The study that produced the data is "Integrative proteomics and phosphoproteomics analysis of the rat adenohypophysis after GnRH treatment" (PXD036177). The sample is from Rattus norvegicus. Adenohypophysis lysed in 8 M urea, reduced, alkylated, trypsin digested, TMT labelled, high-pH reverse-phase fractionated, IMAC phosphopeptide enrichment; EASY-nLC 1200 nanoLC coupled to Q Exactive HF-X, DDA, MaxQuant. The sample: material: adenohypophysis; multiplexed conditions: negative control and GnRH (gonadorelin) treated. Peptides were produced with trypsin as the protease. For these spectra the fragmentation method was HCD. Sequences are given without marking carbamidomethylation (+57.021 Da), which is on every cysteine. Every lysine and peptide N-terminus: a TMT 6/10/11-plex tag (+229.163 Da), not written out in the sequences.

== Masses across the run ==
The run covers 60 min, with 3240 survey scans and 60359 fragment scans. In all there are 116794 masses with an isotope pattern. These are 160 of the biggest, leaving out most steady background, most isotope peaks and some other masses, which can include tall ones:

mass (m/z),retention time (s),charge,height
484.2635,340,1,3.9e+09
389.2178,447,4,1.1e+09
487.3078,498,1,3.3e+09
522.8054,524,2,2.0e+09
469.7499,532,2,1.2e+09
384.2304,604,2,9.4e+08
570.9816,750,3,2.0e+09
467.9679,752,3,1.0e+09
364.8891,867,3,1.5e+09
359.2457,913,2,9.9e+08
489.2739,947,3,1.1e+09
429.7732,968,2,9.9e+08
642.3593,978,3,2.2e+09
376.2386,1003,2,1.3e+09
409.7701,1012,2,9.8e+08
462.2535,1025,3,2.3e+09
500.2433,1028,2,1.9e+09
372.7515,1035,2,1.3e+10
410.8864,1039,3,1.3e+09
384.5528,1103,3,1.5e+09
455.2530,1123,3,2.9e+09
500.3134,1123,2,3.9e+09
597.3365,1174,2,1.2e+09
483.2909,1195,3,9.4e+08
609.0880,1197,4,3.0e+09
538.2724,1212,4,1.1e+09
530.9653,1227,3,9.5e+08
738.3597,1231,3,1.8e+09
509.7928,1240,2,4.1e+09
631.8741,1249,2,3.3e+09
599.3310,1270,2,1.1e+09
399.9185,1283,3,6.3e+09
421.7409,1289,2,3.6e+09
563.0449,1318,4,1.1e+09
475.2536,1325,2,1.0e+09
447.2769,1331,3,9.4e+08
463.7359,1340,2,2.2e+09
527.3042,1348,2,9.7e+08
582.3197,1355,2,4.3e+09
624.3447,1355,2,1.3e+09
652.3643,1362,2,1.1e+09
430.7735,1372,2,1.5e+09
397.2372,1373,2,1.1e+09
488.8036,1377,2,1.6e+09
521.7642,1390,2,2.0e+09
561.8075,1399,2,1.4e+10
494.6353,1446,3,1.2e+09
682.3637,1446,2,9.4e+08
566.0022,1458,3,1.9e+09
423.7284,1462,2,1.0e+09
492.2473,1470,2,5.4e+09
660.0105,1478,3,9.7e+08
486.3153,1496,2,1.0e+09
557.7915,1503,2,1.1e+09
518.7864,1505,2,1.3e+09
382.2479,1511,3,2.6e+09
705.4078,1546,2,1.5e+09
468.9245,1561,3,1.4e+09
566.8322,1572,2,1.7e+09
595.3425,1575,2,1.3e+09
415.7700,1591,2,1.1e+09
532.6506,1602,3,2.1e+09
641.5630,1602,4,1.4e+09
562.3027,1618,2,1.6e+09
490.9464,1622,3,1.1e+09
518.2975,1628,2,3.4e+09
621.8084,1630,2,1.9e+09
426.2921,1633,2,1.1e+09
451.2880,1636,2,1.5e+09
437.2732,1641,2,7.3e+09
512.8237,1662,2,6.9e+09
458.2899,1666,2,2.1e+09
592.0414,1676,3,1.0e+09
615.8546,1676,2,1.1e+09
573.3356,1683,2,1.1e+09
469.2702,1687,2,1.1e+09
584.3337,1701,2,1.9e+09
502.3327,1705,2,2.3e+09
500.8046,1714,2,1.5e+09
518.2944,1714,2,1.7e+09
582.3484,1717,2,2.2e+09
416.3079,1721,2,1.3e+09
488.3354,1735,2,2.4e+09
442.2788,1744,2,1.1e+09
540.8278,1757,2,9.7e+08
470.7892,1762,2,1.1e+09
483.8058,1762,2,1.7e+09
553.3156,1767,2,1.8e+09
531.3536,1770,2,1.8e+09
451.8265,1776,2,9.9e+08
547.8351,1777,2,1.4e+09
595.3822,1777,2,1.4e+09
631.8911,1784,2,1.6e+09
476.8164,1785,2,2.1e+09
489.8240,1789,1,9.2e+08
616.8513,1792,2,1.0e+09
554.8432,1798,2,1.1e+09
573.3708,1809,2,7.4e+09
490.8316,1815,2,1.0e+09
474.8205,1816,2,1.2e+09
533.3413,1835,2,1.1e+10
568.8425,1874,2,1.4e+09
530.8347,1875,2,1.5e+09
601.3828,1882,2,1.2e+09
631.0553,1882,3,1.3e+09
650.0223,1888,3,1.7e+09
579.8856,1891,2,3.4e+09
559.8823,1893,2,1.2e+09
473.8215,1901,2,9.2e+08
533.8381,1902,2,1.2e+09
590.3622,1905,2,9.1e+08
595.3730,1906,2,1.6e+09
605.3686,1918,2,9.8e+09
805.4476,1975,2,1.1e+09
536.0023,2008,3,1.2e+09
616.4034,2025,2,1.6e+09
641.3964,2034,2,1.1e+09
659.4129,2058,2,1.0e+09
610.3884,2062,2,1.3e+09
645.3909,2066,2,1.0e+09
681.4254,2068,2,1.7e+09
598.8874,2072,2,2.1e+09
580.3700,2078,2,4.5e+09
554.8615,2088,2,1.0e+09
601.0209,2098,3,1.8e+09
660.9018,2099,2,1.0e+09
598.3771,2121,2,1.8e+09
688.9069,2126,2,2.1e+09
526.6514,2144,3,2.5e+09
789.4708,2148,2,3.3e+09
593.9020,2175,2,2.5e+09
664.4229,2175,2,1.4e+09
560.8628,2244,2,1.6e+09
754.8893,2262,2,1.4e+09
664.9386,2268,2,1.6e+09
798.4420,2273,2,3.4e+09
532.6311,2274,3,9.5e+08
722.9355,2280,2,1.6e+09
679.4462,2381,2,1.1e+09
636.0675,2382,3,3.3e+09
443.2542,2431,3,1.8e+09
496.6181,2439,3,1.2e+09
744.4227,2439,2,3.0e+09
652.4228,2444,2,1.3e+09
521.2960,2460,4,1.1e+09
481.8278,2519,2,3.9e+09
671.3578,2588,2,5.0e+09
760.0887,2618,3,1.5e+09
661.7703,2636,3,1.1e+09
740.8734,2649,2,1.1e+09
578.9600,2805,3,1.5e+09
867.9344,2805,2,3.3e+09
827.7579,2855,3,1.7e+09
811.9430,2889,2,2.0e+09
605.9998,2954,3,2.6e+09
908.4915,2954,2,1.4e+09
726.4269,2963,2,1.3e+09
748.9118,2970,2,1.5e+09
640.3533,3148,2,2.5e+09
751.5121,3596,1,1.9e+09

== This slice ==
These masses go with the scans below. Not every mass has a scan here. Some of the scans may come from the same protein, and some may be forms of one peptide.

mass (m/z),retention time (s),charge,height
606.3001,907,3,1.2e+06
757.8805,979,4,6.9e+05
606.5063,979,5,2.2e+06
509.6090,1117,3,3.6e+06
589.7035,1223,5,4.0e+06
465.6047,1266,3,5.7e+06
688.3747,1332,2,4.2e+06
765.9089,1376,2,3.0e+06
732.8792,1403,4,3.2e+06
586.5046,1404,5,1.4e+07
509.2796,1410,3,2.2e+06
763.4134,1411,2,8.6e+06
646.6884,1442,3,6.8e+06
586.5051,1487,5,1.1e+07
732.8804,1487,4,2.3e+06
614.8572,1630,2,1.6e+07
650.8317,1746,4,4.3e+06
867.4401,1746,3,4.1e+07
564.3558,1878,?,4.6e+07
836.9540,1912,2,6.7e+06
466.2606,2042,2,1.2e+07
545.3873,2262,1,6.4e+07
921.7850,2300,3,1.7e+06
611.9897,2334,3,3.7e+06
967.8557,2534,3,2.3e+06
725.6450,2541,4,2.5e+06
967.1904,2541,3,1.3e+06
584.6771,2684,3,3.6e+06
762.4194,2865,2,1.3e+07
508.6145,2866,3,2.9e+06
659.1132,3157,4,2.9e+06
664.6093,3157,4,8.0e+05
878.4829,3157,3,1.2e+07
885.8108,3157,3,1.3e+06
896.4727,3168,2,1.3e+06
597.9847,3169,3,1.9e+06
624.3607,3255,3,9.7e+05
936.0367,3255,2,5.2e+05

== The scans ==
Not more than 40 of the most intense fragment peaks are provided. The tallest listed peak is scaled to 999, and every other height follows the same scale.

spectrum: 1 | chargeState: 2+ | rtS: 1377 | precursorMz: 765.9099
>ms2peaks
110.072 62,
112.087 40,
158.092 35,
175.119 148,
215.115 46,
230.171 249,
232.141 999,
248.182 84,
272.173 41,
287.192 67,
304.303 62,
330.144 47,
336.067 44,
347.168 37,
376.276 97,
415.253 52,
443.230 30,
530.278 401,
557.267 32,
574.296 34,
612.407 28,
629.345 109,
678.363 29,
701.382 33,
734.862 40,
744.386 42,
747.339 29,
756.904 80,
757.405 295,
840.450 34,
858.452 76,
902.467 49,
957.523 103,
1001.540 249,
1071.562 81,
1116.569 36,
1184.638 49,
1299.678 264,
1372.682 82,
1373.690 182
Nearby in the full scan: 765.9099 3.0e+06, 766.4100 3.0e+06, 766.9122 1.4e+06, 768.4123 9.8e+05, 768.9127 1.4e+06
Marked peaks: 112.087: imm(R-NH3) | 158.092: y1-NH3 | 175.119: y1 | 215.115: y2-NH3 | 230.171: tag ion | 232.141: y2 | 287.192: b1 | 330.144: y3-NH3 | 347.168: y3 | 415.253: b2 | 443.230: y4-NH3 | 530.278: b3 | 557.267: y5-NH3 | 574.296: y5 | 629.345: b4 | 756.904: parent-H2O++ | 757.405: b5 | 840.450: b6-H2O | 858.452: b6 | 902.467: y8 | 957.523: b7 | 1001.540: y9 | 1071.562: b8 | 1116.569: y10 | 1184.638: b9 | 1299.678: b10
Interpretation: GQDVQTVNIDGR
Posterior probability: 0.99
Protein: Enhancer trap locus 4 (Etl4, A0A8I6GEH8)

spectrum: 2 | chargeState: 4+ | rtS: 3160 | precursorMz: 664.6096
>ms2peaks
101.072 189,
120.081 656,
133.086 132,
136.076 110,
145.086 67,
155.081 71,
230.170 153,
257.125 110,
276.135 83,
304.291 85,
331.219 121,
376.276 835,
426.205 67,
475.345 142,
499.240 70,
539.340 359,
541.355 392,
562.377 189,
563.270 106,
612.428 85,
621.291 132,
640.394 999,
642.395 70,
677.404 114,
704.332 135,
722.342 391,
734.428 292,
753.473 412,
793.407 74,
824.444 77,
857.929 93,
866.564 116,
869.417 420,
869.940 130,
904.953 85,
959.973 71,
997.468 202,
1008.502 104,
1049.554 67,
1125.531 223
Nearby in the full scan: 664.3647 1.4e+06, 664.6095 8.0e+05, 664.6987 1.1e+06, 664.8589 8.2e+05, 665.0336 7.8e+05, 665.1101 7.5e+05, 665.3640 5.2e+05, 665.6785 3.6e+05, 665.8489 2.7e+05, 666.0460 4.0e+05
Marked peaks: 120.081: imm(F) | 230.170: tag ion | 331.219: b1 | 376.276: y1 | 475.345: y2 | 541.355: b3 | 562.377: y3 | 677.404: y4 | 734.428: y5 | 793.407: y13++ | 857.929: y14++ | 959.973: y16++ | 1008.502: y17++
Interpretation: TPLVPGFECSGIVEALGDSVK plus a sodium ion in place of a proton (+21.982 Da), site not determined
Posterior probability: 0.90
Protein: Vesicle amine transport 1-like (Vat1l, M0R3N4)

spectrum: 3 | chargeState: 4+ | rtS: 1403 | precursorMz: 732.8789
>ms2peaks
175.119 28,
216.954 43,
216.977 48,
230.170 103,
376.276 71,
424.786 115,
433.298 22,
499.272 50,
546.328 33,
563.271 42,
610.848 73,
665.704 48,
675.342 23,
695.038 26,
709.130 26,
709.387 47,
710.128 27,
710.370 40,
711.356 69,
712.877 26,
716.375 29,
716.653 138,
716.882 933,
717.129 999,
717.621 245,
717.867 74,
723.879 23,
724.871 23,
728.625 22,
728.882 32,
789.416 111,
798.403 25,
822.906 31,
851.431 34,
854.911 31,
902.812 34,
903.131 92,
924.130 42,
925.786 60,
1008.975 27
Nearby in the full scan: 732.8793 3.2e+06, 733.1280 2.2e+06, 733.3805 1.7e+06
Marked peaks: 230.170: tag ion | 376.276: y1 | 424.786: y3++ | 499.272: b3-CH4SO | 546.328: y5++ | 563.271: b3 | 610.848: y6++ | 716.882: parent-CH4SO++++ | 717.129: parent-CH4SO++++ 13C | 724.871: y8-H2O++ | 728.625: parent-NH3++++ | 728.882: parent-NH3++++ 13C | 789.416: y13+++ | 798.403: y9++ | 851.431: y15+++ | 854.911: b10++
Interpretation: M(+15.99)ADFHKEEMDEQDKDK
Posterior probability: 0.85
Lower-ranked matches: another sequence or form (0.15)
Protein: Thyroid hormone receptor-associated protein 3 (Thrap3, Q5M7V8)

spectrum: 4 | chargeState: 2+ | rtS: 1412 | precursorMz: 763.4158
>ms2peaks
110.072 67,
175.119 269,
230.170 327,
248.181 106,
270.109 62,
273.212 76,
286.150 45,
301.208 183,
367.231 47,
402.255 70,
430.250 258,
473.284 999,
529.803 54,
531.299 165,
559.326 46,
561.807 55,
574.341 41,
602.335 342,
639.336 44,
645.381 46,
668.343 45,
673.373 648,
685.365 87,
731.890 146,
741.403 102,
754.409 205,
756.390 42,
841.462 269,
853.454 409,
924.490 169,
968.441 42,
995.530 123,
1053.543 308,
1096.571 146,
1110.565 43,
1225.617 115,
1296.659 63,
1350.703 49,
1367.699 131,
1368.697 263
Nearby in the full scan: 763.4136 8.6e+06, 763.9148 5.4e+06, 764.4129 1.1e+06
Marked peaks: 175.119: y1 | 230.170: tag ion | 270.109: internal-PDG | 273.212: a1 | 286.150: y3-NH3 | 301.208: b1 | 402.255: a2 | 430.250: b2 | 473.284: y5 | 531.299: b3 | 574.341: a4 | 602.335: b4 | 645.381: a5 | 668.343: y7-NH3 | 673.373: b5 | 685.365: y7 | 754.409: parent-H2O++ | 841.462: b7 | 853.454: y9 | 924.490: y10 | 995.530: y11 | 1053.543: b9 | 1096.571: y12 | 1110.565: b10 | 1225.617: y13
Interpretation: AETAAPAPDGLAGR
Posterior probability: 0.99
Protein: Protein C-mannosyl-transferase DPY19L1 (Dpy19l1, D4AD75)

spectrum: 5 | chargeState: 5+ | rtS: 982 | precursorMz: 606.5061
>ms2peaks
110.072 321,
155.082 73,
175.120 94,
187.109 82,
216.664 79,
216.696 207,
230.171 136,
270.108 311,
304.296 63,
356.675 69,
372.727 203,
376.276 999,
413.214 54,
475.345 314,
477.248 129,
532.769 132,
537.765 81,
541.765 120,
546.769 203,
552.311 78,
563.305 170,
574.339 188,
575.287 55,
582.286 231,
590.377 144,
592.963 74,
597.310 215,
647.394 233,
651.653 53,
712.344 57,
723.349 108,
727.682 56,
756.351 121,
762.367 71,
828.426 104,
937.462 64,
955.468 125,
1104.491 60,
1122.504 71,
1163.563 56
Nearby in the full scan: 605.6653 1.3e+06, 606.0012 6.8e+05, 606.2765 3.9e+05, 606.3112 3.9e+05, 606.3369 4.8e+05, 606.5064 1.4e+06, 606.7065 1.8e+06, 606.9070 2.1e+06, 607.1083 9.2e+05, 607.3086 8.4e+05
Marked peaks: 110.072: imm(H) | 155.082: internal-PG | 230.171: tag ion | 270.108: internal-PGD | 372.727: y5++ | 376.276: y1 | 475.345: y2 | 537.765: b7-H2O++ | 546.769: b7++ | 582.286: b8++ | 590.377: y3 | 647.394: y4 | 651.653: b15+++ | 723.349: b11++ | 828.426: b13++ | 937.462: b6-H2O | 955.468: b6 | 1163.563: b8
Interpretation: HQEETTHAPGQPLHCSTGSPGDVK
Posterior probability: 0.90
Protein: Enhancer trap locus 4 (Etl4, A0A8I6GEH8)

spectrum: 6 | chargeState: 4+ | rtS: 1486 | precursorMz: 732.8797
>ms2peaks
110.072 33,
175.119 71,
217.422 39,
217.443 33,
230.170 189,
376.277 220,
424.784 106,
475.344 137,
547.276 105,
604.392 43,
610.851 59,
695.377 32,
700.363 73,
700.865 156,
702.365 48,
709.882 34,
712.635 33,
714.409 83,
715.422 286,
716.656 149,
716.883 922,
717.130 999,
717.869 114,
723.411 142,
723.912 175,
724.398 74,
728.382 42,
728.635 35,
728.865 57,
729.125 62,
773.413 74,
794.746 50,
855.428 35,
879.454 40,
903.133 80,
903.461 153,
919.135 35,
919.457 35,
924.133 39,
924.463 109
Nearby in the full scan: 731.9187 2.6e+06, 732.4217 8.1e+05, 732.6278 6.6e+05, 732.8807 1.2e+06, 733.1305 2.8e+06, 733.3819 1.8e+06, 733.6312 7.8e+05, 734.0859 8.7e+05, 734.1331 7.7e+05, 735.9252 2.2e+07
The same precursor as scan 3. A modification may sit on another residue here, which would move the fragments between the two sites. The peaks in common include that scan's y1, y3++ and y6++.
Marked peaks: 110.072: imm(H) | 230.170: tag ion | 376.277: y1 | 424.784: y3++ | 547.276: b3 | 610.851: y6++ | 716.883: parent-CH4SO++++ | 717.130: parent-CH4SO++++ 13C | 728.382: parent-H2O++++ | 728.635: parent-H2O++++ 13C | 794.746: y13+++
Interpretation: MADFHKEEM(+15.99)DEQDKDK
Posterior probability: 0.85
Lower-ranked matches: M(+15.99)ADFHKEEMDEQDKDK (0.05)
The fragments leave the site open.
Protein: Thyroid hormone receptor-associated protein 3 (Thrap3, Q5M7V8)

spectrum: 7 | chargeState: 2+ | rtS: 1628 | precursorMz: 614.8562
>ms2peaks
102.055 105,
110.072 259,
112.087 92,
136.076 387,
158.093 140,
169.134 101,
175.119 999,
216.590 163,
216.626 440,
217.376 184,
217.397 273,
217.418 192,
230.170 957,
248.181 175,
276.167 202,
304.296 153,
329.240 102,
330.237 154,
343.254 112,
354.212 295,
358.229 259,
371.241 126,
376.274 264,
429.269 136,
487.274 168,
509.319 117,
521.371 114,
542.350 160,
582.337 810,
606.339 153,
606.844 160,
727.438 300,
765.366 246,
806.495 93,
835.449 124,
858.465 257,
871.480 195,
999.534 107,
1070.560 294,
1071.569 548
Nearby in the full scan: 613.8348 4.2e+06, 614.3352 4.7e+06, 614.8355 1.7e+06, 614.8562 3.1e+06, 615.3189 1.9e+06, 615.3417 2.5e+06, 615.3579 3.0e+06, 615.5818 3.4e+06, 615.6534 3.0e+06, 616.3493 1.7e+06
Marked peaks: 112.087: imm(R-NH3) | 158.093: y1-NH3 | 175.119: y1 | 230.170: tag ion | 330.237: a1 | 354.212: y3-NH3 | 358.229: b1 | 371.241: y3 | 429.269: b2 | 542.350: b3 | 606.339: parent-NH3++ | 606.844: parent-NH3++ 13C | 727.438: b5 | 858.465: b6 | 871.480: y8
Interpretation: QALQGMPVR
Posterior probability: 0.99
Protein: Metastasis associated 1 family, member 3 (Mta3, A0A0G2JTK6)

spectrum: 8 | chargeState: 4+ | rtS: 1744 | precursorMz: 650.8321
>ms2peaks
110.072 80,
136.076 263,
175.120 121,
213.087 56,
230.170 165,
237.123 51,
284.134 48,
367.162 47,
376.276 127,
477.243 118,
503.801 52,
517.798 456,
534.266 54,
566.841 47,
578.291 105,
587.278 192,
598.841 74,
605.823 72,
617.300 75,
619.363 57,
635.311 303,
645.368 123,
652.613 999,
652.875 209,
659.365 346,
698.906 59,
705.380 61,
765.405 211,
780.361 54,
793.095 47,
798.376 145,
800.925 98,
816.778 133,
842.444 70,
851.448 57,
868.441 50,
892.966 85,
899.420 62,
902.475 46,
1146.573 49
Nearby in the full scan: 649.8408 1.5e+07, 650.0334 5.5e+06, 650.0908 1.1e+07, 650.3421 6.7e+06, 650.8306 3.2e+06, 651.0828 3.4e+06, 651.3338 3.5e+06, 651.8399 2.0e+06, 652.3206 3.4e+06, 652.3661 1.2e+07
Marked peaks: 136.076: imm(Y) | 175.120: y1 | 213.087: internal-PD | 230.170: tag ion | 477.243: y5 | 517.798: b6++ | 578.291: y6 | 617.300: y7-H2O | 635.311: y7 | 659.365: b8++ | 765.405: b10++ | 780.361: y8-H2O | 798.376: y8 | 800.925: b11++ | 842.444: b12-H2O++ | 851.448: b12++ | 892.966: b13-H2O++ | 899.420: y9
Interpretation: GSESSKPWPDATTYGTGSASR
Posterior probability: 0.99
Protein: Thyroid hormone receptor-associated protein 3 (Thrap3, Q5M7V8)

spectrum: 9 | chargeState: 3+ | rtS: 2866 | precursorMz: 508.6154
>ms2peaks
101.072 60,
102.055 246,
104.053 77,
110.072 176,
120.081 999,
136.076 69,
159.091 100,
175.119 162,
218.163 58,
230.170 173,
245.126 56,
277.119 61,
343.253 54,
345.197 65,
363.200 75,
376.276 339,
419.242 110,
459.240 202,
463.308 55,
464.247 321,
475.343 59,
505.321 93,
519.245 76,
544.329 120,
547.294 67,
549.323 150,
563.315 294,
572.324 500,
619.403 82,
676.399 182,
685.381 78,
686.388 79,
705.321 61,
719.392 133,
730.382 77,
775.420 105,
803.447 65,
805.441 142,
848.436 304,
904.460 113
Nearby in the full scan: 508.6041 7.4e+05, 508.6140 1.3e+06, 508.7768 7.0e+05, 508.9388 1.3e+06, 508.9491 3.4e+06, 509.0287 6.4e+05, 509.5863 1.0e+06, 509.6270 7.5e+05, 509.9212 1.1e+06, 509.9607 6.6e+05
Marked peaks: 102.055: imm(E) | 120.081: imm(F) | 175.119: y1 | 230.170: tag ion | 245.126: y2-NH3 | 277.119: internal-FE | 345.197: b1 | 363.200: y3 | 459.240: b2 | 464.247: y4 | 544.329: a3 | 563.315: y5 | 572.324: b3 | 676.399: y6 | 719.392: b4 | 805.441: y7 | 848.436: b5
Interpretation: DNLFEIVTTSR
Posterior probability: 0.99
Protein: Pleckstrin homology domain containing A1 (Plekha1, A0A8I5ZUX8)

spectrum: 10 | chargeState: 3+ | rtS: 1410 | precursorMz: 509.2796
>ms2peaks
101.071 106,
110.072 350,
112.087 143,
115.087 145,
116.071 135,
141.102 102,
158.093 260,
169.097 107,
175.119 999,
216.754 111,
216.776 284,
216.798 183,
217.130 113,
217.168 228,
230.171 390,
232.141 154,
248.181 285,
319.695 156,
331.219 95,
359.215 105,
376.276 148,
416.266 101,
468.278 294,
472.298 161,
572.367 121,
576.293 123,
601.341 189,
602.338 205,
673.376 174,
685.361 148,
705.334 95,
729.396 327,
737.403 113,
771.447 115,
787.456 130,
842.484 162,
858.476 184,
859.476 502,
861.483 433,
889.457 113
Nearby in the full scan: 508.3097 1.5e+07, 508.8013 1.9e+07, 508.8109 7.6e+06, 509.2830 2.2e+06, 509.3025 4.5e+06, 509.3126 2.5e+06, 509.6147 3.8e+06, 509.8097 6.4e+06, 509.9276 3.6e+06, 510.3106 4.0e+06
Same neutral mass as scan 4, in a different charge state and at about the same time. The peaks in common include that scan's b4, b5, y1 and y7.
Marked peaks: 112.087: imm(R-NH3) | 158.093: y1-NH3 | 175.119: y1 | 230.171: tag ion | 232.141: y2 | 416.266: y4 | 602.338: b4 | 673.376: b5 | 685.361: y7
Interpretation: AETAAPAPDGLAGR
Posterior probability: 0.90
Protein: Protein C-mannosyl-transferase DPY19L1 (Dpy19l1, D4AD75)

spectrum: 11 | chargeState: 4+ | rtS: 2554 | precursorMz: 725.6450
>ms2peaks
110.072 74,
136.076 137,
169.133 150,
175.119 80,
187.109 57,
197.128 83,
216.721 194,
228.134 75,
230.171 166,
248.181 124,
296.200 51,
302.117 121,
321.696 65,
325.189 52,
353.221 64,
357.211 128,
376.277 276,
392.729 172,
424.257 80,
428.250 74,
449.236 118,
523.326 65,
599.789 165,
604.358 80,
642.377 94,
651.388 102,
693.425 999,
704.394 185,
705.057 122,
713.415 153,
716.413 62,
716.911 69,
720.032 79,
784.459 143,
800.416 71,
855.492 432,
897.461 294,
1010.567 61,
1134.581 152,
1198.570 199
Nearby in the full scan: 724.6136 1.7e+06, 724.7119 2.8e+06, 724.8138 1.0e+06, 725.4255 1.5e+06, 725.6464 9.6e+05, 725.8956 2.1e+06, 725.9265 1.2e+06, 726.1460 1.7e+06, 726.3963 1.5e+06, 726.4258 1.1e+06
Marked peaks: 175.119: y1 | 228.134: internal-VGA | 230.171: tag ion | 302.117: internal-PGM(+15.99) | 325.189: internal-VQP | 353.221: internal-PVVG | 424.257: internal-VQPV | 449.236: y8++ | 523.326: internal-PVVGAV | 599.789: y11++ | 642.377: b5 | 713.415: b6 | 784.459: b7 | 800.416: y7 | 855.492: b8 | 897.461: y8 | 1134.581: y11-CH4SO | 1198.570: y11
Interpretation: AVQGGAAAPVVGAVQPVPGM(+15.99)PPMTQAPR
Posterior probability: 0.90
Protein: U1 small nuclear ribonucleoprotein A (Snrpa, A0A9K3Y6T2)

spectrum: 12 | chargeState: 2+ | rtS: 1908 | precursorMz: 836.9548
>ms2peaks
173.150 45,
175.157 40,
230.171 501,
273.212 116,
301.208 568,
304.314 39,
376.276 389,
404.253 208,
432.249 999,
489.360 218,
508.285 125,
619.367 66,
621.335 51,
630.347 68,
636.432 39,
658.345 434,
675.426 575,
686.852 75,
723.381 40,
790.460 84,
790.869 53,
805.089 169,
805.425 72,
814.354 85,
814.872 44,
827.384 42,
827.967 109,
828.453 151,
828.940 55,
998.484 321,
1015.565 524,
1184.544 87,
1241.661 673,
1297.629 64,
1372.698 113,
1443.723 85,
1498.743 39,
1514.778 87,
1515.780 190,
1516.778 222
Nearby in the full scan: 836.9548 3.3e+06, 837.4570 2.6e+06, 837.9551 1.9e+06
Marked peaks: 230.171: tag ion | 273.212: a1 | 301.208: b1 | 376.276: y1 | 404.253: a2 | 432.249: b2 | 489.360: y2 | 508.285: y7++ | 621.335: y9++ | 630.347: a4 | 658.345: b4 | 675.426: y4 | 686.852: y10++ | 790.460: y5 | 998.484: b7 | 1015.565: y7 | 1184.544: b9 | 1241.661: y9 | 1297.629: b10 | 1372.698: y10
Interpretation: AMPEPQDGELK
Posterior probability: 0.99
Protein: Vesicle amine transport 1-like (Vat1l, M0R3N4)

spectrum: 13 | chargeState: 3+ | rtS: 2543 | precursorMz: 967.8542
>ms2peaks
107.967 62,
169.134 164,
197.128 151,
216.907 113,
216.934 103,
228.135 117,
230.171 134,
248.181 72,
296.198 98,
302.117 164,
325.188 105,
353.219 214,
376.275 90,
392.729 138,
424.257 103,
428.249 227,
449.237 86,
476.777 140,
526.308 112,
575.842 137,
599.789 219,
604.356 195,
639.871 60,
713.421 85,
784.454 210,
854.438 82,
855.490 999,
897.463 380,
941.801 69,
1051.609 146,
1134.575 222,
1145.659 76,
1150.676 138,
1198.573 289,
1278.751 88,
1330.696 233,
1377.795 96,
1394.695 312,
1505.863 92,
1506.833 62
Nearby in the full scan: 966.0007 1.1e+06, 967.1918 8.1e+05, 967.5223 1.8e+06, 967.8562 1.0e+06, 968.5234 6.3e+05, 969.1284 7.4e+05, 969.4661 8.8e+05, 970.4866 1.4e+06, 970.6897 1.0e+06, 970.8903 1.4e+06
Marked peaks: 169.134: internal-PV-CO | 197.128: internal-PV | 228.135: internal-VQ | 230.171: tag ion | 296.198: internal-PVV | 302.117: internal-P(+15.99)GM | 325.188: internal-VQP | 353.219: internal-PVVG | 424.257: internal-VQPV | 449.237: y8++ | 599.789: y11++ | 713.421: b6 | 784.454: b7 | 855.490: b8 | 897.463: y8 | 1051.609: b10 | 1150.676: b11 | 1198.573: y11 | 1278.751: b13 | 1377.795: b14 | 1394.695: y13 | 1505.863: b15
Interpretation: AVQGGAAAPVVGAVQPVP(+15.99)GMPPMTQAPR selected as M+2
Posterior probability: 0.70
Lower-ranked matches: AVQGGAAAPVVGAVQPVPGM(+15.99)PPMTQAPR selected as M+2 (0.15); AVQGGAAAPVVGAVQ(+0.98)PVPGM(+15.99)PPMTQAPR selected as M+1 (0.05)
Protein: U1 small nuclear ribonucleoprotein A (Snrpa, A0A9K3Y6T2)

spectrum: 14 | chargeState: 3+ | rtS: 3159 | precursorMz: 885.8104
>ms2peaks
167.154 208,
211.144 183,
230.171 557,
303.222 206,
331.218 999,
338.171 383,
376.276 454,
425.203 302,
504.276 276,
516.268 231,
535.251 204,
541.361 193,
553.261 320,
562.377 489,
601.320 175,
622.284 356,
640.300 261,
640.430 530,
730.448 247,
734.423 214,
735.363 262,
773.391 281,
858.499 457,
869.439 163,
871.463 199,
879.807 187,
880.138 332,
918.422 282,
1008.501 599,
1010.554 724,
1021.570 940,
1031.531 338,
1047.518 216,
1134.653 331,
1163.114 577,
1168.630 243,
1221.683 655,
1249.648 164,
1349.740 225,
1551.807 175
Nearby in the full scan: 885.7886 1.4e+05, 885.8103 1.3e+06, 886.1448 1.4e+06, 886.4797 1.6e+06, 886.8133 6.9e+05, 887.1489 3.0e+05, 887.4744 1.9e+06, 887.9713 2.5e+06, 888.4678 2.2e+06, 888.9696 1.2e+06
Marked peaks: 230.171: tag ion | 303.222: a1 | 331.218: b1 | 376.276: y1 | 541.361: b3 | 562.377: y3 | 640.430: b4 | 734.423: y5 | 879.807: parent-H2O+++ | 880.138: parent-NH3+++ | 1008.501: y17++ | 1163.114: y20++ | 1168.630: y9
Interpretation: TPLVPGFECSGIVEALGDSVK with a sodium ion in place of a proton (+21.982 Da); the site is not settled
Posterior probability: 0.40
Lower-ranked matches: another sequence or form (0.60)
Protein: Vesicle amine transport 1-like (Vat1l, M0R3N4), if the peptide is right

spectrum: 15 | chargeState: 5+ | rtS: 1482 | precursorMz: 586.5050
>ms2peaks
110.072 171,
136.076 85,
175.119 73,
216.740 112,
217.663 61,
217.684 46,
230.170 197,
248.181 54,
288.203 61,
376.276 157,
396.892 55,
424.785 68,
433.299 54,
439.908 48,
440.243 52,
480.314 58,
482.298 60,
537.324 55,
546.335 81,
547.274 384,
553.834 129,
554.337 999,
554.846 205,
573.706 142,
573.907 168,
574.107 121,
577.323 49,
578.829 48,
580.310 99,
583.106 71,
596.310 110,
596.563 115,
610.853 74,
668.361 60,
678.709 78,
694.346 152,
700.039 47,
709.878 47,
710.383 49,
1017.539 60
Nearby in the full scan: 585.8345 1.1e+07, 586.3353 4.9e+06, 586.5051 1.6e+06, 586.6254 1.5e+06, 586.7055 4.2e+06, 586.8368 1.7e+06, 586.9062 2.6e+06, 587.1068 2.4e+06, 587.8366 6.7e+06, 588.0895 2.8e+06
The same neutral mass as scan 6, at another charge and at about the same time. Recurring here: scan 6's b3, y1, y3++ and y6++.
Marked peaks: 110.072: imm(H) | 230.170: tag ion | 376.276: y1 | 396.892: b6+++ | 424.785: y3++ | 439.908: b7+++ | 440.243: b7+++ 13C | 482.298: y4++ | 537.324: y5-H2O++ | 546.335: y5++ | 547.274: b3 | 573.706: parent-CH4SO^5 | 573.907: parent-CH4SO^5 13C | 574.107: parent-CH4SO^5 13C2 | 583.106: parent-NH3^5 | 610.853: y6++ | 668.361: y7++ | 694.346: b4 | 700.039: y11+++
Interpretation: MADFHKEEM(+15.99)DEQDKDK
Posterior probability: 0.99
Protein: Thyroid hormone receptor-associated protein 3 (Thrap3, Q5M7V8)

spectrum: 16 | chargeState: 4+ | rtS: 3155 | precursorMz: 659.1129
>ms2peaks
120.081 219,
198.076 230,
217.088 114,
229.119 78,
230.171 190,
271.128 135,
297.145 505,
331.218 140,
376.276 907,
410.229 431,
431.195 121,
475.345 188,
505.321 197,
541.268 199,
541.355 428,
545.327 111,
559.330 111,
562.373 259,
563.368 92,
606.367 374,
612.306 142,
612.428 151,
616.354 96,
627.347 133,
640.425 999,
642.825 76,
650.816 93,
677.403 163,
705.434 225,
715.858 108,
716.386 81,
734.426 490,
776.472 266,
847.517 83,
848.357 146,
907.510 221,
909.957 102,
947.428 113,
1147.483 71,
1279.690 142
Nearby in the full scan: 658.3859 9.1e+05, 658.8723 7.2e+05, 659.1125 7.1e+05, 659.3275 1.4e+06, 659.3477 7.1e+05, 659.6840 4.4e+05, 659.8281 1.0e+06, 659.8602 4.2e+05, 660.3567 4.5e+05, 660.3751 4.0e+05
Compared with scan 2, this peptide measures about 21.99 Da lighter. The peaks in common include that scan's b1, b3, y1, y2, y3, y4 and y5.
Marked peaks: 120.081: imm(F) | 229.119: internal-VE | 230.171: tag ion | 331.218: b1 | 376.276: y1 | 431.195: internal-PGFE | 475.345: y2 | 541.355: b3 | 562.373: y3 | 612.428: a4 | 640.425: b4 | 677.403: y4 | 734.426: y5 | 847.517: y6
Interpretation: TPLVPGFECSGIVEALGDSVK
Posterior probability: 0.90
Protein: Vesicle amine transport 1-like (Vat1l, M0R3N4)

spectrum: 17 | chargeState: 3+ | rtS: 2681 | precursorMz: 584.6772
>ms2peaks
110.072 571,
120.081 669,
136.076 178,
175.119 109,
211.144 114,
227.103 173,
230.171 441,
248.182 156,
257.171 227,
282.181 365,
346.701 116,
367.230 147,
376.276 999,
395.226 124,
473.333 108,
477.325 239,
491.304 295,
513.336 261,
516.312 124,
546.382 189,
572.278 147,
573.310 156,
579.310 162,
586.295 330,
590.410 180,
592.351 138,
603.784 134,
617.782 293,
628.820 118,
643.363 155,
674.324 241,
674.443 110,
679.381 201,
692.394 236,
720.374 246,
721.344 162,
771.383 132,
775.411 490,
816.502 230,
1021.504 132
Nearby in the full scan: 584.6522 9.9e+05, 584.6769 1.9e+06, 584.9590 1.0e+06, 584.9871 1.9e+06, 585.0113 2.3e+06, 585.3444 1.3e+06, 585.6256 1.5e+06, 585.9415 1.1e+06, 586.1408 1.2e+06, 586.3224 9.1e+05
Marked peaks: 110.072: imm(H) | 120.081: imm(F) | 230.171: tag ion | 346.701: b4++ | 367.230: b1 | 376.276: y1 | 395.226: b5++ | 477.325: y2 | 579.310: b3 | 590.410: y3 | 692.394: b4 | 816.502: y5
Interpretation: HPDLPFPEITK
Posterior probability: 0.99
Protein: High mobility group 20 B (Hmg20b, D4A586)

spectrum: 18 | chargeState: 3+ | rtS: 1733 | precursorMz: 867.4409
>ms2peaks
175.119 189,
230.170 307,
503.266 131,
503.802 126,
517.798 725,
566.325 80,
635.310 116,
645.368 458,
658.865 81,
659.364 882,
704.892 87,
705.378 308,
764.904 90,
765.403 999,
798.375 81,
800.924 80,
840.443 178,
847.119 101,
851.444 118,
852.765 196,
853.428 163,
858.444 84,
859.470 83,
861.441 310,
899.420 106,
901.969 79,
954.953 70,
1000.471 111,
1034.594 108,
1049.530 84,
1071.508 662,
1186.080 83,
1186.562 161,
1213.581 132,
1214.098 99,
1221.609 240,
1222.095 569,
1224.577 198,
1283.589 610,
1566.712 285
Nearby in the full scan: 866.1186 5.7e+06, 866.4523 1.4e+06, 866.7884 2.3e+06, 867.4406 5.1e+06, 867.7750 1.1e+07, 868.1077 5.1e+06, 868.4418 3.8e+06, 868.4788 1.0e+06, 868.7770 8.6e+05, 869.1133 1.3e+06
Same neutral mass as scan 8, at another charge and at about the same time. The peaks in common include scan 8's b8++, b10++, b11++, b12++, y1, y7, y8 and y9.
Marked peaks: 175.119: y1 | 230.170: tag ion | 503.266: b3 | 517.798: b6++ | 566.325: b7++ | 635.310: y7 | 659.364: b8++ | 765.403: b10++ | 798.375: y8 | 800.924: b11++ | 851.444: b12++ | 861.441: parent-H2O+++ | 899.420: y9 | 901.969: b13++ | 1000.471: y10 | 1034.594: b6 | 1049.530: y18++ | 1071.508: y11 | 1283.589: y13 | 1566.712: y15
Interpretation: GSESSKPWPDATTYGTGSASR
Posterior probability: 0.99
Protein: Thyroid hormone receptor-associated protein 3 (Thrap3, Q5M7V8)

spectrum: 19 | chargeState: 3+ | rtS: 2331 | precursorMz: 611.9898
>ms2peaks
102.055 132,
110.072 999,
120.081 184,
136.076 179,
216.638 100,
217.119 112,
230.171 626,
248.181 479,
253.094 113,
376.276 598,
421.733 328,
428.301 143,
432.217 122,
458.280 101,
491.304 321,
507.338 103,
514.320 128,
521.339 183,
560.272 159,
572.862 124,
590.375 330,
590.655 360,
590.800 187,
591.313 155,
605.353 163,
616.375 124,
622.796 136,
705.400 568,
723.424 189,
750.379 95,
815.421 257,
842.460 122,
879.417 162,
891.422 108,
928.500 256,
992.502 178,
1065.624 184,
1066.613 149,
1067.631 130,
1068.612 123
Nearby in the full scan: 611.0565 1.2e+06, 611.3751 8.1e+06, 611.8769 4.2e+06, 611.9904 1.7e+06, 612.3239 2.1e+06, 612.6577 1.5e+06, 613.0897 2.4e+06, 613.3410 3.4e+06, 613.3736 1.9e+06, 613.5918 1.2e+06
Marked peaks: 102.055: imm(E) | 110.072: imm(H) | 230.171: tag ion | 253.094: internal-HD | 376.276: y1 | 421.733: y5++ | 491.304: y2 | 590.375: y3 | 590.655: parent-CH4SO+++ | 622.796: b8++ | 705.400: y4 | 750.379: b4 | 815.421: b5-CH4SO | 842.460: y5 | 879.417: b5 | 928.500: b6-CH4SO | 992.502: b6
Interpretation: M(+15.99)IMEELHDVDK
Posterior probability: 0.70
Lower-ranked matches: MIM(+15.99)EELHDVDK (0.25)
The fragments leave the site open.
Protein: Vacuolar protein sorting-associated protein 41 homolog (Vps41, A0A8I5ZWM9)

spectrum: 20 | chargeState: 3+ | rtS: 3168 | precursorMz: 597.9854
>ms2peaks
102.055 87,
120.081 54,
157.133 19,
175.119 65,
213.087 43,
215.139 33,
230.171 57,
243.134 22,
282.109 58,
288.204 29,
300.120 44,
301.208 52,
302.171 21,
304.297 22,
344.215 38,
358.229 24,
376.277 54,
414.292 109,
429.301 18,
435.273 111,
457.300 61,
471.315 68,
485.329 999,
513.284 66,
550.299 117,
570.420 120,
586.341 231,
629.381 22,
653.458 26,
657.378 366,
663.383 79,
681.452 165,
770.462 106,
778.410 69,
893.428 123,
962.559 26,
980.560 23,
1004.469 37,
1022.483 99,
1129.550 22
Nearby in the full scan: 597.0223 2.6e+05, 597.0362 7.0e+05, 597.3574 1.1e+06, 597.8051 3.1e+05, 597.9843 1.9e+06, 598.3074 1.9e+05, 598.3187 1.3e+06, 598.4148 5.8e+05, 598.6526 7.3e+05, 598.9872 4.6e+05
Marked peaks: 102.055: imm(E) | 120.081: imm(F) | 175.119: y1 | 215.139: internal-LE-CO | 230.171: tag ion | 243.134: internal-LE | 288.204: y2 | 344.215: b1 | 429.301: a2 | 435.273: y3 | 457.300: b2 | 550.299: y4 | 586.341: b3 | 629.381: a4 | 657.378: b4 | 663.383: y5 | 770.462: b5 | 778.410: y6 | 1004.469: y8-H2O | 1022.483: y8 | 1129.550: b8
Interpretation: NLEALEDDLDFLR
Posterior probability: 0.99
Protein: Prefoldin subunit 3 (Vbp1, A6KU95)

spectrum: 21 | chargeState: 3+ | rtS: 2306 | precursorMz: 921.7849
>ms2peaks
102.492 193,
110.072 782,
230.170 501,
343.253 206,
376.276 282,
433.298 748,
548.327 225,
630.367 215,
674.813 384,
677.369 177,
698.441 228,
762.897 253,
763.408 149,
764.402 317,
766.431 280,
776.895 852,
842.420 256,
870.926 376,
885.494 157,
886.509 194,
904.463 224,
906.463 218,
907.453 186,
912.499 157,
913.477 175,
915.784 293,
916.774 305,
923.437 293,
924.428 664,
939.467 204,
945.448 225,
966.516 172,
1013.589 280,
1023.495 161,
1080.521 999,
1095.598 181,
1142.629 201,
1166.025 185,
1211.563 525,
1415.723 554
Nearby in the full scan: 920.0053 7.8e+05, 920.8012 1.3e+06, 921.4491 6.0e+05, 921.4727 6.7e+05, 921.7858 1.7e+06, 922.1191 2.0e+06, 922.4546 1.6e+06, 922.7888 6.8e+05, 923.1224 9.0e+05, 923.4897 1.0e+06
Marked peaks: 110.072: imm(H) | 230.170: tag ion | 343.253: b1 | 376.276: y1 | 433.298: y2 | 548.327: y3 | 674.813: y10++ | 677.369: y4 | 698.441: b4 | 764.402: y5 | 776.895: b12++ | 842.420: b13++ | 870.926: b14++ | 915.784: parent-H2O+++ | 924.428: y6 | 1013.589: b7 | 1023.495: y7 | 1080.521: y8 | 1142.629: b8 | 1166.025: b19++ | 1211.563: y9 | 1415.723: b11
Interpretation: INQISLDESGEHMGVCSEDGK
Posterior probability: 0.99
Protein: Vacuolar protein sorting-associated protein 41 homolog (Vps41, A0A8I5ZWM9)

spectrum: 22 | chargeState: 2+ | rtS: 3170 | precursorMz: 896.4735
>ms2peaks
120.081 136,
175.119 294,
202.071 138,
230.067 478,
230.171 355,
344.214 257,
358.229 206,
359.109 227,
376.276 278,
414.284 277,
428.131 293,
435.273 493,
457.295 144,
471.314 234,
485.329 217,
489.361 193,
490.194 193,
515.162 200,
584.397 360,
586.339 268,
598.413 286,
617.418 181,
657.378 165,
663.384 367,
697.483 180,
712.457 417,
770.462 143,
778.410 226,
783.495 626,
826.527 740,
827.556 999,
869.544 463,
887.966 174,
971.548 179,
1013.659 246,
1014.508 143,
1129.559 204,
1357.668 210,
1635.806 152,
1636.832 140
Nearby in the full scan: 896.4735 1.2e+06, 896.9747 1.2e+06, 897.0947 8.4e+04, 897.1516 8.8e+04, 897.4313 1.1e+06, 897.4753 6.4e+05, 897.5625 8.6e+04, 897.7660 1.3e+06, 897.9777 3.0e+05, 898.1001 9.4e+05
Same neutral mass as scan 20, in a different charge state and at about the same time. The peaks in common include that scan's b3, b4, b5, b8, y1, y3, y5 and y6.
Marked peaks: 120.081: imm(F) | 175.119: y1 | 230.171: tag ion | 344.214: b1 | 435.273: y3 | 457.295: b2 | 586.339: b3 | 657.378: b4 | 663.384: y5 | 770.462: b5 | 778.410: y6 | 887.966: parent-NH3++ | 1129.559: b8 | 1357.668: b10
Interpretation: NLEALEDDLDFLR
Posterior probability: 0.99
Protein: Prefoldin subunit 3 (Vbp1, A6KU95)

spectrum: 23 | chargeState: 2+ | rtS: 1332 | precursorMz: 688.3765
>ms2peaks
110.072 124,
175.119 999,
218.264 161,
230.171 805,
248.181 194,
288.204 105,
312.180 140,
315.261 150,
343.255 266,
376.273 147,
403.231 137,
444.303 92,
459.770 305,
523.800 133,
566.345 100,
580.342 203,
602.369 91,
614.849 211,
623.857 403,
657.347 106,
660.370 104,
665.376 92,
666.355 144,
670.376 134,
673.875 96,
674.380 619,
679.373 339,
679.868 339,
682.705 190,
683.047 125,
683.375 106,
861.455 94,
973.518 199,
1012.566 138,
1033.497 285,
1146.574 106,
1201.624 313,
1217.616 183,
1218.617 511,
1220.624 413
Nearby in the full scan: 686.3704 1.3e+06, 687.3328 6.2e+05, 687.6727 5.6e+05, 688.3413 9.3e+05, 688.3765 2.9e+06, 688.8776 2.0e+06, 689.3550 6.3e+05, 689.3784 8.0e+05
Marked peaks: 175.119: y1 | 230.171: tag ion | 315.261: a1 | 343.255: b1 | 403.231: y3 | 444.303: b2 | 602.369: b4 | 679.373: parent-H2O++ | 679.868: parent-NH3++ | 973.518: b7 | 1033.497: y9 | 1201.624: b9
Interpretation: LTSANQEIDR
Posterior probability: 0.98
Protein: Family with sequence similarity 184, member A (Fam184a, A0A8I5ZS46)

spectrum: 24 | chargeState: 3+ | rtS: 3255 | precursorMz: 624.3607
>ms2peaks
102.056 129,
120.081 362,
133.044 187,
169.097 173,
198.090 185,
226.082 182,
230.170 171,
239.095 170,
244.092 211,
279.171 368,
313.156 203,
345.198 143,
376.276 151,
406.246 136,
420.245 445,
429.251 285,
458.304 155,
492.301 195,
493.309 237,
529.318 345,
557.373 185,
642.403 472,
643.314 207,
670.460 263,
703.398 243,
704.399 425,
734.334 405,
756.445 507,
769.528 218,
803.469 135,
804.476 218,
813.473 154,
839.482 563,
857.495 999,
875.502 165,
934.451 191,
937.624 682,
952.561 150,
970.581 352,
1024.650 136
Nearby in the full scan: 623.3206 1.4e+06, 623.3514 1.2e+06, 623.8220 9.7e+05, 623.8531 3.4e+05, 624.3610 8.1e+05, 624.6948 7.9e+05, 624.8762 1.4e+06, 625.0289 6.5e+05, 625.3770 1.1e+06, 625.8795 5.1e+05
Marked peaks: 133.044: imm(C(cam)) | 230.170: tag ion | 345.198: b1 | 458.304: y4 | 557.373: y5 | 670.460: y6 | 734.334: b5 | 769.528: y7 | 934.451: b7 | 937.624: y9 | 1024.650: y10
Interpretation: N(+0.98)AGTCLSPAVIVGLLR
Posterior probability: 0.98
Protein: D-3-phosphoglycerate dehydrogenase (Phgdh, O08651)

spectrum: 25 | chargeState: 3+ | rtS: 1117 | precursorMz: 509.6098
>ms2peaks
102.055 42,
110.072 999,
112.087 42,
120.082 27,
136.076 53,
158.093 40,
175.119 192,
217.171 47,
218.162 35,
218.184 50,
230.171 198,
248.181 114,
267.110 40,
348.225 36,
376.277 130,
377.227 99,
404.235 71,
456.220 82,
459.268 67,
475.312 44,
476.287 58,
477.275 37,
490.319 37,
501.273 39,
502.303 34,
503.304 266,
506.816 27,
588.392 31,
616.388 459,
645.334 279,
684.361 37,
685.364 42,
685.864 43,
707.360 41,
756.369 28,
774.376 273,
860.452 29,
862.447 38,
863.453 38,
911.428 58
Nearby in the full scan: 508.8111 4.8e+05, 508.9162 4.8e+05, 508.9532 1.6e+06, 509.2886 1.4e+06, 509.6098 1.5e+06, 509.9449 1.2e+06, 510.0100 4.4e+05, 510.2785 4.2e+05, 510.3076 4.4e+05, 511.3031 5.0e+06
Marked peaks: 102.055: imm(E) | 110.072: imm(H) | 112.087: imm(R-NH3) | 158.093: y1-NH3 | 175.119: y1 | 230.171: tag ion | 267.110: internal-HE | 377.227: b5++ | 404.235: b2 | 456.220: y8++ | 459.268: y4 | 475.312: a3 | 503.304: b3 | 588.392: a4 | 616.388: b4 | 645.334: y6 | 756.369: y7-H2O | 774.376: y7 | 911.428: y8
Interpretation: SSVLHEGEGNIR
Posterior probability: 0.99
Protein: Vacuolar protein sorting-associated protein 41 homolog (Vps41, A0A8I5ZWM9)

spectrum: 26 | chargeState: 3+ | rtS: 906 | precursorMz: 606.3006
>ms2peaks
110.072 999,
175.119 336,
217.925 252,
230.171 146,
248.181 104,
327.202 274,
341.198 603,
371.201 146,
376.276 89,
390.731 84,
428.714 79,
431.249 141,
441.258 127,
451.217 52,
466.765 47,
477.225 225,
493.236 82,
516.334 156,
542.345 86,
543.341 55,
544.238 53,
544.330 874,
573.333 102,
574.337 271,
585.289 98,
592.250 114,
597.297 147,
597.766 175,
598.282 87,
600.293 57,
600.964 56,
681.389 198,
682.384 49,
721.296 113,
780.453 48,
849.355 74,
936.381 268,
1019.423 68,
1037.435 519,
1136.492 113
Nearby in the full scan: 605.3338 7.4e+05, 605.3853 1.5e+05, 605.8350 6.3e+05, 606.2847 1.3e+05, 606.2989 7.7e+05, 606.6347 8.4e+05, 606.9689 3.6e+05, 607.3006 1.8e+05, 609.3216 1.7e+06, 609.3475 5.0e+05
Marked peaks: 110.072: imm(H) | 175.119: y1 | 230.171: tag ion | 341.198: b4++ | 390.731: b5++ | 431.249: b2 | 441.258: b6++ | 477.225: y4 | 516.334: a3 | 544.330: b3 | 592.250: y5 | 600.293: parent-H2O+++ | 681.389: b4 | 721.296: y6 | 780.453: b5 | 849.355: y7 | 936.381: y8 | 1019.423: y9-H2O | 1037.435: y9 | 1136.492: y10
Interpretation: SNLHVTSQEDAACR
Posterior probability: 0.99
Protein: Enhancer trap locus 4 (Etl4, A0A8I6GEH8)

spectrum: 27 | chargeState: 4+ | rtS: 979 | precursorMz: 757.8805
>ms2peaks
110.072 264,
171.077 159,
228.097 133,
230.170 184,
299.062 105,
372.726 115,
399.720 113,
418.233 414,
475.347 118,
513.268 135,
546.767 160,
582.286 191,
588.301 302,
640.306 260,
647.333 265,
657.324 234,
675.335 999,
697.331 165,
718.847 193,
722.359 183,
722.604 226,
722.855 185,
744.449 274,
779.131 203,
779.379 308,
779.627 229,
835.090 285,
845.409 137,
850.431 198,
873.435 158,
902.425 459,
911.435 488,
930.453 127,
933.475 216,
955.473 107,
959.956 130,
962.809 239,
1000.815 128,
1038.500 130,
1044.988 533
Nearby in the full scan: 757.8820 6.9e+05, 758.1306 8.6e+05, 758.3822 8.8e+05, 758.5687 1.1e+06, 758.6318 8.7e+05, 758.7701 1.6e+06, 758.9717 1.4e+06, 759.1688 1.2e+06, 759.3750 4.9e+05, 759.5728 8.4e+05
The same neutral mass as scan 5, in a different charge state and at about the same time. Recurring here: that scan's b6, b7++, b8++, y2 and y5++.
Marked peaks: 110.072: imm(H) | 230.170: tag ion | 372.726: y5++ | 475.347: y2 | 546.767: b7++ | 582.286: b8++ | 744.449: y5 | 845.409: y22+++ | 933.475: y16++ | 955.473: b6
Interpretation: HQEETTHAPGQPLHCSTGSPGDVK
Posterior probability: 0.90
Protein: Enhancer trap locus 4 (Etl4, A0A8I6GEH8)

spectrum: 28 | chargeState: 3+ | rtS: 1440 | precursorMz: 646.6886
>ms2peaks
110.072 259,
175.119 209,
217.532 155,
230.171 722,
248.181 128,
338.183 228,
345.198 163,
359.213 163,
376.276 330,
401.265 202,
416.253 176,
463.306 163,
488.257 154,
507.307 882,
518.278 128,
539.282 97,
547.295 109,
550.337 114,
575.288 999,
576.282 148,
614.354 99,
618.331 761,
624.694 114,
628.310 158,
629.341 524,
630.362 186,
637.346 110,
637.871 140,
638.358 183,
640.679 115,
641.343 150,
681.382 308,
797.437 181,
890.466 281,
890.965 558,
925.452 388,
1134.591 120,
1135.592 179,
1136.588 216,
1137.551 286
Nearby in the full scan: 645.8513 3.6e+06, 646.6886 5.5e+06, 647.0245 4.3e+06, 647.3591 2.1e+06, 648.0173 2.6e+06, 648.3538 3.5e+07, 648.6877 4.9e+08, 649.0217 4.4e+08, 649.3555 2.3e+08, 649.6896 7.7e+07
Marked peaks: 230.171: tag ion | 345.198: b1 | 376.276: y1 | 401.265: b3++ | 463.306: y2 | 507.307: b5++ | 550.337: y3 | 629.341: b7++ | 640.679: parent-H2O+++ | 681.382: y4 | 797.437: y10++ | 925.452: y6
Interpretation: DVKPDEDMSSK
Posterior probability: 0.99
Protein: Enhancer trap locus 4 (Etl4, A0A8I6GEH8)

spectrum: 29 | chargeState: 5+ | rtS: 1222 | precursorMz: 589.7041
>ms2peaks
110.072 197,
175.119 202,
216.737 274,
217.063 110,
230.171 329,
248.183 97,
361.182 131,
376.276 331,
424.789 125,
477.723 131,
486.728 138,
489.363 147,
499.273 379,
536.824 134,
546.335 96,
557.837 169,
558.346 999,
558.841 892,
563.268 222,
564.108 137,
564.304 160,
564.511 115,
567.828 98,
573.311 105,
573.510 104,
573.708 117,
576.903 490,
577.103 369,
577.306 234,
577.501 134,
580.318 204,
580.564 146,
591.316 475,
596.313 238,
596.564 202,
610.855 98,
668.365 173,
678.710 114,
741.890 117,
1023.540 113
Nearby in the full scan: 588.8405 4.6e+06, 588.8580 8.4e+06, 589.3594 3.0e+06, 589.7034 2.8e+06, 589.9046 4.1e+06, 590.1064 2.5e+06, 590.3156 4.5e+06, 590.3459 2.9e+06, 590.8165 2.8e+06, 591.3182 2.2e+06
Against scan 6, the neutral mass is about 15.99 Da heavier. The peaks in common include that scan's y1, y3++ and y6++. Moved by the same mass: scan 6's b3 to 563.268.
Marked peaks: 110.072: imm(H) | 230.171: tag ion | 376.276: y1 | 424.789: y3++ | 499.273: b3-CH4SO | 546.335: y5++ | 563.268: b3 | 610.855: y6++ | 668.365: y7++ | 741.890: y8++
Interpretation: M(+15.99)ADFHKEEM(+15.99)DEQDKDK
Posterior probability: 0.90
Protein: Thyroid hormone receptor-associated protein 3 (Thrap3, Q5M7V8)

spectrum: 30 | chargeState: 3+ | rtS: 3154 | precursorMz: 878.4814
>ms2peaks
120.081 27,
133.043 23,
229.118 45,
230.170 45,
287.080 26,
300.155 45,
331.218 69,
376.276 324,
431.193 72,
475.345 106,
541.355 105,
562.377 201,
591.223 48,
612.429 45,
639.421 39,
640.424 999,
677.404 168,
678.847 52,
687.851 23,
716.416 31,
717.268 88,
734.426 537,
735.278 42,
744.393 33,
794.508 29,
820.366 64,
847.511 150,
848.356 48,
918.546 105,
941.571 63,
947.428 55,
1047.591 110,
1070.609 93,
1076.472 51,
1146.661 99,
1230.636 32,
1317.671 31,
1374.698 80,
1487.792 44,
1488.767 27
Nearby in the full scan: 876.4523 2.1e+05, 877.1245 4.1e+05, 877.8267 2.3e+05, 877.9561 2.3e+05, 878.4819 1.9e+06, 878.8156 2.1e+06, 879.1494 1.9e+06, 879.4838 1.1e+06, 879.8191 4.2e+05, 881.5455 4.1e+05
Same neutral mass as scan 16, in a different charge state and at about the same time. The peaks in common include scan 16's b3, b4, y1, y2, y3, y4, y5 and y6.
Marked peaks: 120.081: imm(F) | 133.043: imm(C(cam)) | 229.118: internal-VE | 230.170: tag ion | 300.155: internal-VEA | 331.218: b1 | 376.276: y1 | 431.193: internal-PGFE | 475.345: y2 | 541.355: b3 | 562.377: y3 | 591.223: internal-PGFEC | 612.429: a4 | 640.424: b4 | 677.404: y4 | 716.416: y5-H2O | 734.426: y5 | 847.511: y6 | 918.546: y7 | 941.571: b7 | 1047.591: y8 | 1070.609: b8 | 1146.661: y9 | 1230.636: b9 | 1317.671: b10 | 1374.698: b11
Interpretation: TPLVPGFECSGIVEALGDSVK
Posterior probability: 0.99
Protein: Vesicle amine transport 1-like (Vat1l, M0R3N4)

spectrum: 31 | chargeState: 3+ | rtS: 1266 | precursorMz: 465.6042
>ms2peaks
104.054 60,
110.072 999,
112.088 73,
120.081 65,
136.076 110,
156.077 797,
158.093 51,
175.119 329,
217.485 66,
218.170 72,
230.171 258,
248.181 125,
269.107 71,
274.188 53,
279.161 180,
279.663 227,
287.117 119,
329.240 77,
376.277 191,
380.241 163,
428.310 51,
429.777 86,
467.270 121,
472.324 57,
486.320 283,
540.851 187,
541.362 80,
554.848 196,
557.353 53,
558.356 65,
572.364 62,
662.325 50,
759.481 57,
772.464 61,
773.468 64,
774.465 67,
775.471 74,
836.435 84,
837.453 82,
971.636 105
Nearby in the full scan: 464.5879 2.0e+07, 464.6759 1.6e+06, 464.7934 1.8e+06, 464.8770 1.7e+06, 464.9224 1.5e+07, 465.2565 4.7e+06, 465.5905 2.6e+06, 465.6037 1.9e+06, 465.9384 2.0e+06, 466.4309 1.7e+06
Marked peaks: 104.054: imm(M) | 110.072: imm(H) | 156.077: y1 | 230.171: tag ion | 269.107: y2-H2O | 287.117: y2 | 380.241: b3++ | 429.777: b4++ | 486.320: b5++ | 554.848: b6++ | 759.481: b3 | 971.636: b5
Interpretation: KGDVLHMH
Posterior probability: 0.98
Protein: peptidylprolyl isomerase (Fkbp2, D3ZZR9)

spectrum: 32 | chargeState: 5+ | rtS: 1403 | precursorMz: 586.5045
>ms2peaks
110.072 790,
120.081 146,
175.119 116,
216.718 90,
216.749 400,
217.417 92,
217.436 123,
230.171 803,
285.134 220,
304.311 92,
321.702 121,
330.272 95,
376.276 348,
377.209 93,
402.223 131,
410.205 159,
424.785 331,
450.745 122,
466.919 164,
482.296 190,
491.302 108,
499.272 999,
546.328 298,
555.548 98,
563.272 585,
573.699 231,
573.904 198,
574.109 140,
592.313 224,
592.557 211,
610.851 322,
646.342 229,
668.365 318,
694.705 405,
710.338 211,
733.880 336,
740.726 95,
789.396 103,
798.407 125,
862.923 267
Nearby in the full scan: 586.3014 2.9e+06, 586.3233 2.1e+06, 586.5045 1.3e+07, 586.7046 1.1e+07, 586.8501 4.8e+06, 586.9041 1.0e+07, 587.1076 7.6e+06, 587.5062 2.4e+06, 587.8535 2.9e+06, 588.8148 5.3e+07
Same neutral mass as scan 3, at another charge and at about the same time. Recurring here: that scan's b3, y1, y3++, y5++, y6++ and y9++.
Marked peaks: 110.072: imm(H) | 120.081: imm(F) | 230.171: tag ion | 285.134: internal-FH | 376.276: y1 | 377.209: b1 | 402.223: b6+++ | 424.785: y3++ | 482.296: y4++ | 491.302: y2 | 499.272: b3-CH4SO | 546.328: y5++ | 563.272: b3 | 610.851: y6++ | 646.342: b4-CH4SO | 668.365: y7++ | 694.705: y11+++ | 710.338: b4 | 733.880: y8++ | 789.396: y9-H2O++ | 798.407: y9++ | 862.923: y10++
Interpretation: M(+15.99)ADFHKEEMDEQDKDK
Posterior probability: 0.99
Protein: Thyroid hormone receptor-associated protein 3 (Thrap3, Q5M7V8)

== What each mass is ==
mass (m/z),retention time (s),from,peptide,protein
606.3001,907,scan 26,SNLHVTSQEDAACR,Etl4
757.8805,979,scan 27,HQEETTHAPGQPLHCSTGSPGDVK,Etl4
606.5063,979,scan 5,HQEETTHAPGQPLHCSTGSPGDVK,Etl4
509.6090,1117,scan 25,SSVLHEGEGNIR,Vps41
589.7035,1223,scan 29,M(+15.99)ADFHKEEM(+15.99)DEQDKDK,Thrap3
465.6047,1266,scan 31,KGDVLHMH,Fkbp2
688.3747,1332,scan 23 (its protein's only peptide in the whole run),LTSANQEIDR,Fam184a (rests on one peptide)
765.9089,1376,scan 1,GQDVQTVNIDGR,Etl4
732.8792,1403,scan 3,M(+15.99)ADFHKEEMDEQDKDK,Thrap3
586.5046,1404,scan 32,M(+15.99)ADFHKEEMDEQDKDK,Thrap3
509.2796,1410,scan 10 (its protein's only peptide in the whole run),AETAAPAPDGLAGR,Dpy19l1 (rests on one peptide)
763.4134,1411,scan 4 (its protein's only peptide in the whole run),AETAAPAPDGLAGR,Dpy19l1 (rests on one peptide)
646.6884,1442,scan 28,DVKPDEDMSSK,Etl4
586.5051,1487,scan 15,MADFHKEEM(+15.99)DEQDKDK,Thrap3
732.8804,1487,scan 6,MADFHKEEM(+15.99)DEQDKDK (site uncertain),Thrap3
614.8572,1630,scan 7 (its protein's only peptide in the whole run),QALQGMPVR,Mta3 (rests on one peptide)
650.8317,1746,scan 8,GSESSKPWPDATTYGTGSASR,Thrap3
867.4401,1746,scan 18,GSESSKPWPDATTYGTGSASR,Thrap3
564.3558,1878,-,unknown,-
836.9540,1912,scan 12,AMPEPQDGELK,Vat1l
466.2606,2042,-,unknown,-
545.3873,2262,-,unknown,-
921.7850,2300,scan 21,INQISLDESGEHMGVCSEDGK,Vps41
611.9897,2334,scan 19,M(+15.99)IMEELHDVDK (site uncertain),Vps41
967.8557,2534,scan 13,AVQGGAAAPVVGAVQPVP(+15.99)GMPPMTQAPR selected as M+2 (modification uncertain),Snrpa
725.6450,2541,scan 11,AVQGGAAAPVVGAVQPVPGM(+15.99)PPMTQAPR,Snrpa
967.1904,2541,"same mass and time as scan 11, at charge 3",AVQGGAAAPVVGAVQPVPGM(+15.99)PPMTQAPR,Snrpa
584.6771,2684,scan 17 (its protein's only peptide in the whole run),HPDLPFPEITK,Hmg20b (rests on one peptide)
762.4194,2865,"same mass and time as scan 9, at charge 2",DNLFEIVTTSR,Plekha1
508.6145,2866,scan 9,DNLFEIVTTSR,Plekha1
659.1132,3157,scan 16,TPLVPGFECSGIVEALGDSVK,Vat1l
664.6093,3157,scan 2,TPLVPGFECSGIVEALGDSVK with a sodium ion in place of a proton (+21.982 Da); the site is not settled,Vat1l
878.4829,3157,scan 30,TPLVPGFECSGIVEALGDSVK,Vat1l
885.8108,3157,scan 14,TPLVPGFECSGIVEALGDSVK with a sodium ion in place of a proton (+21.982 Da) (unlocalised) (only a guess),"Vat1l, if the peptide is right"
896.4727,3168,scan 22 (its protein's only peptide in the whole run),NLEALEDDLDFLR,Vbp1 (rests on one peptide)
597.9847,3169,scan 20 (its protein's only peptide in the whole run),NLEALEDDLDFLR,Vbp1 (rests on one peptide)
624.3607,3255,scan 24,N(+0.98)AGTCLSPAVIVGLLR,Phgdh
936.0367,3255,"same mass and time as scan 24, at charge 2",N(+0.98)AGTCLSPAVIVGLLR,Phgdh

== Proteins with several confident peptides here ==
- Scans 1, 5, 26, 27 and 28: 4 peptides of Enhancer trap locus 4 (Etl4, A0A8I6GEH8). These scans cover residues 80-93, 424-434, 903-926 and 1463-1474 of its 1992 residues.
- Scans 2, 12, 16 and 30: 2 peptides of Vesicle amine transport 1-like (Vat1l, M0R3N4). These scans cover residues 60-70 and 96-116 of its 417 residues. Scan 14 may belong here too.
- Scans 3, 6, 8, 15, 18, 29 and 32: 2 peptides of Thyroid hormone receptor-associated protein 3 (Thrap3, Q5M7V8). These scans cover residues 216-236 and 419-434 of its 951 residues.
- Scans 19, 21 and 25: 3 peptides of Vacuolar protein sorting-associated protein 41 homolog (Vps41, A0A8I5ZWM9). These scans cover residues 103-123, 180-191 and 688-698 of its 870 residues.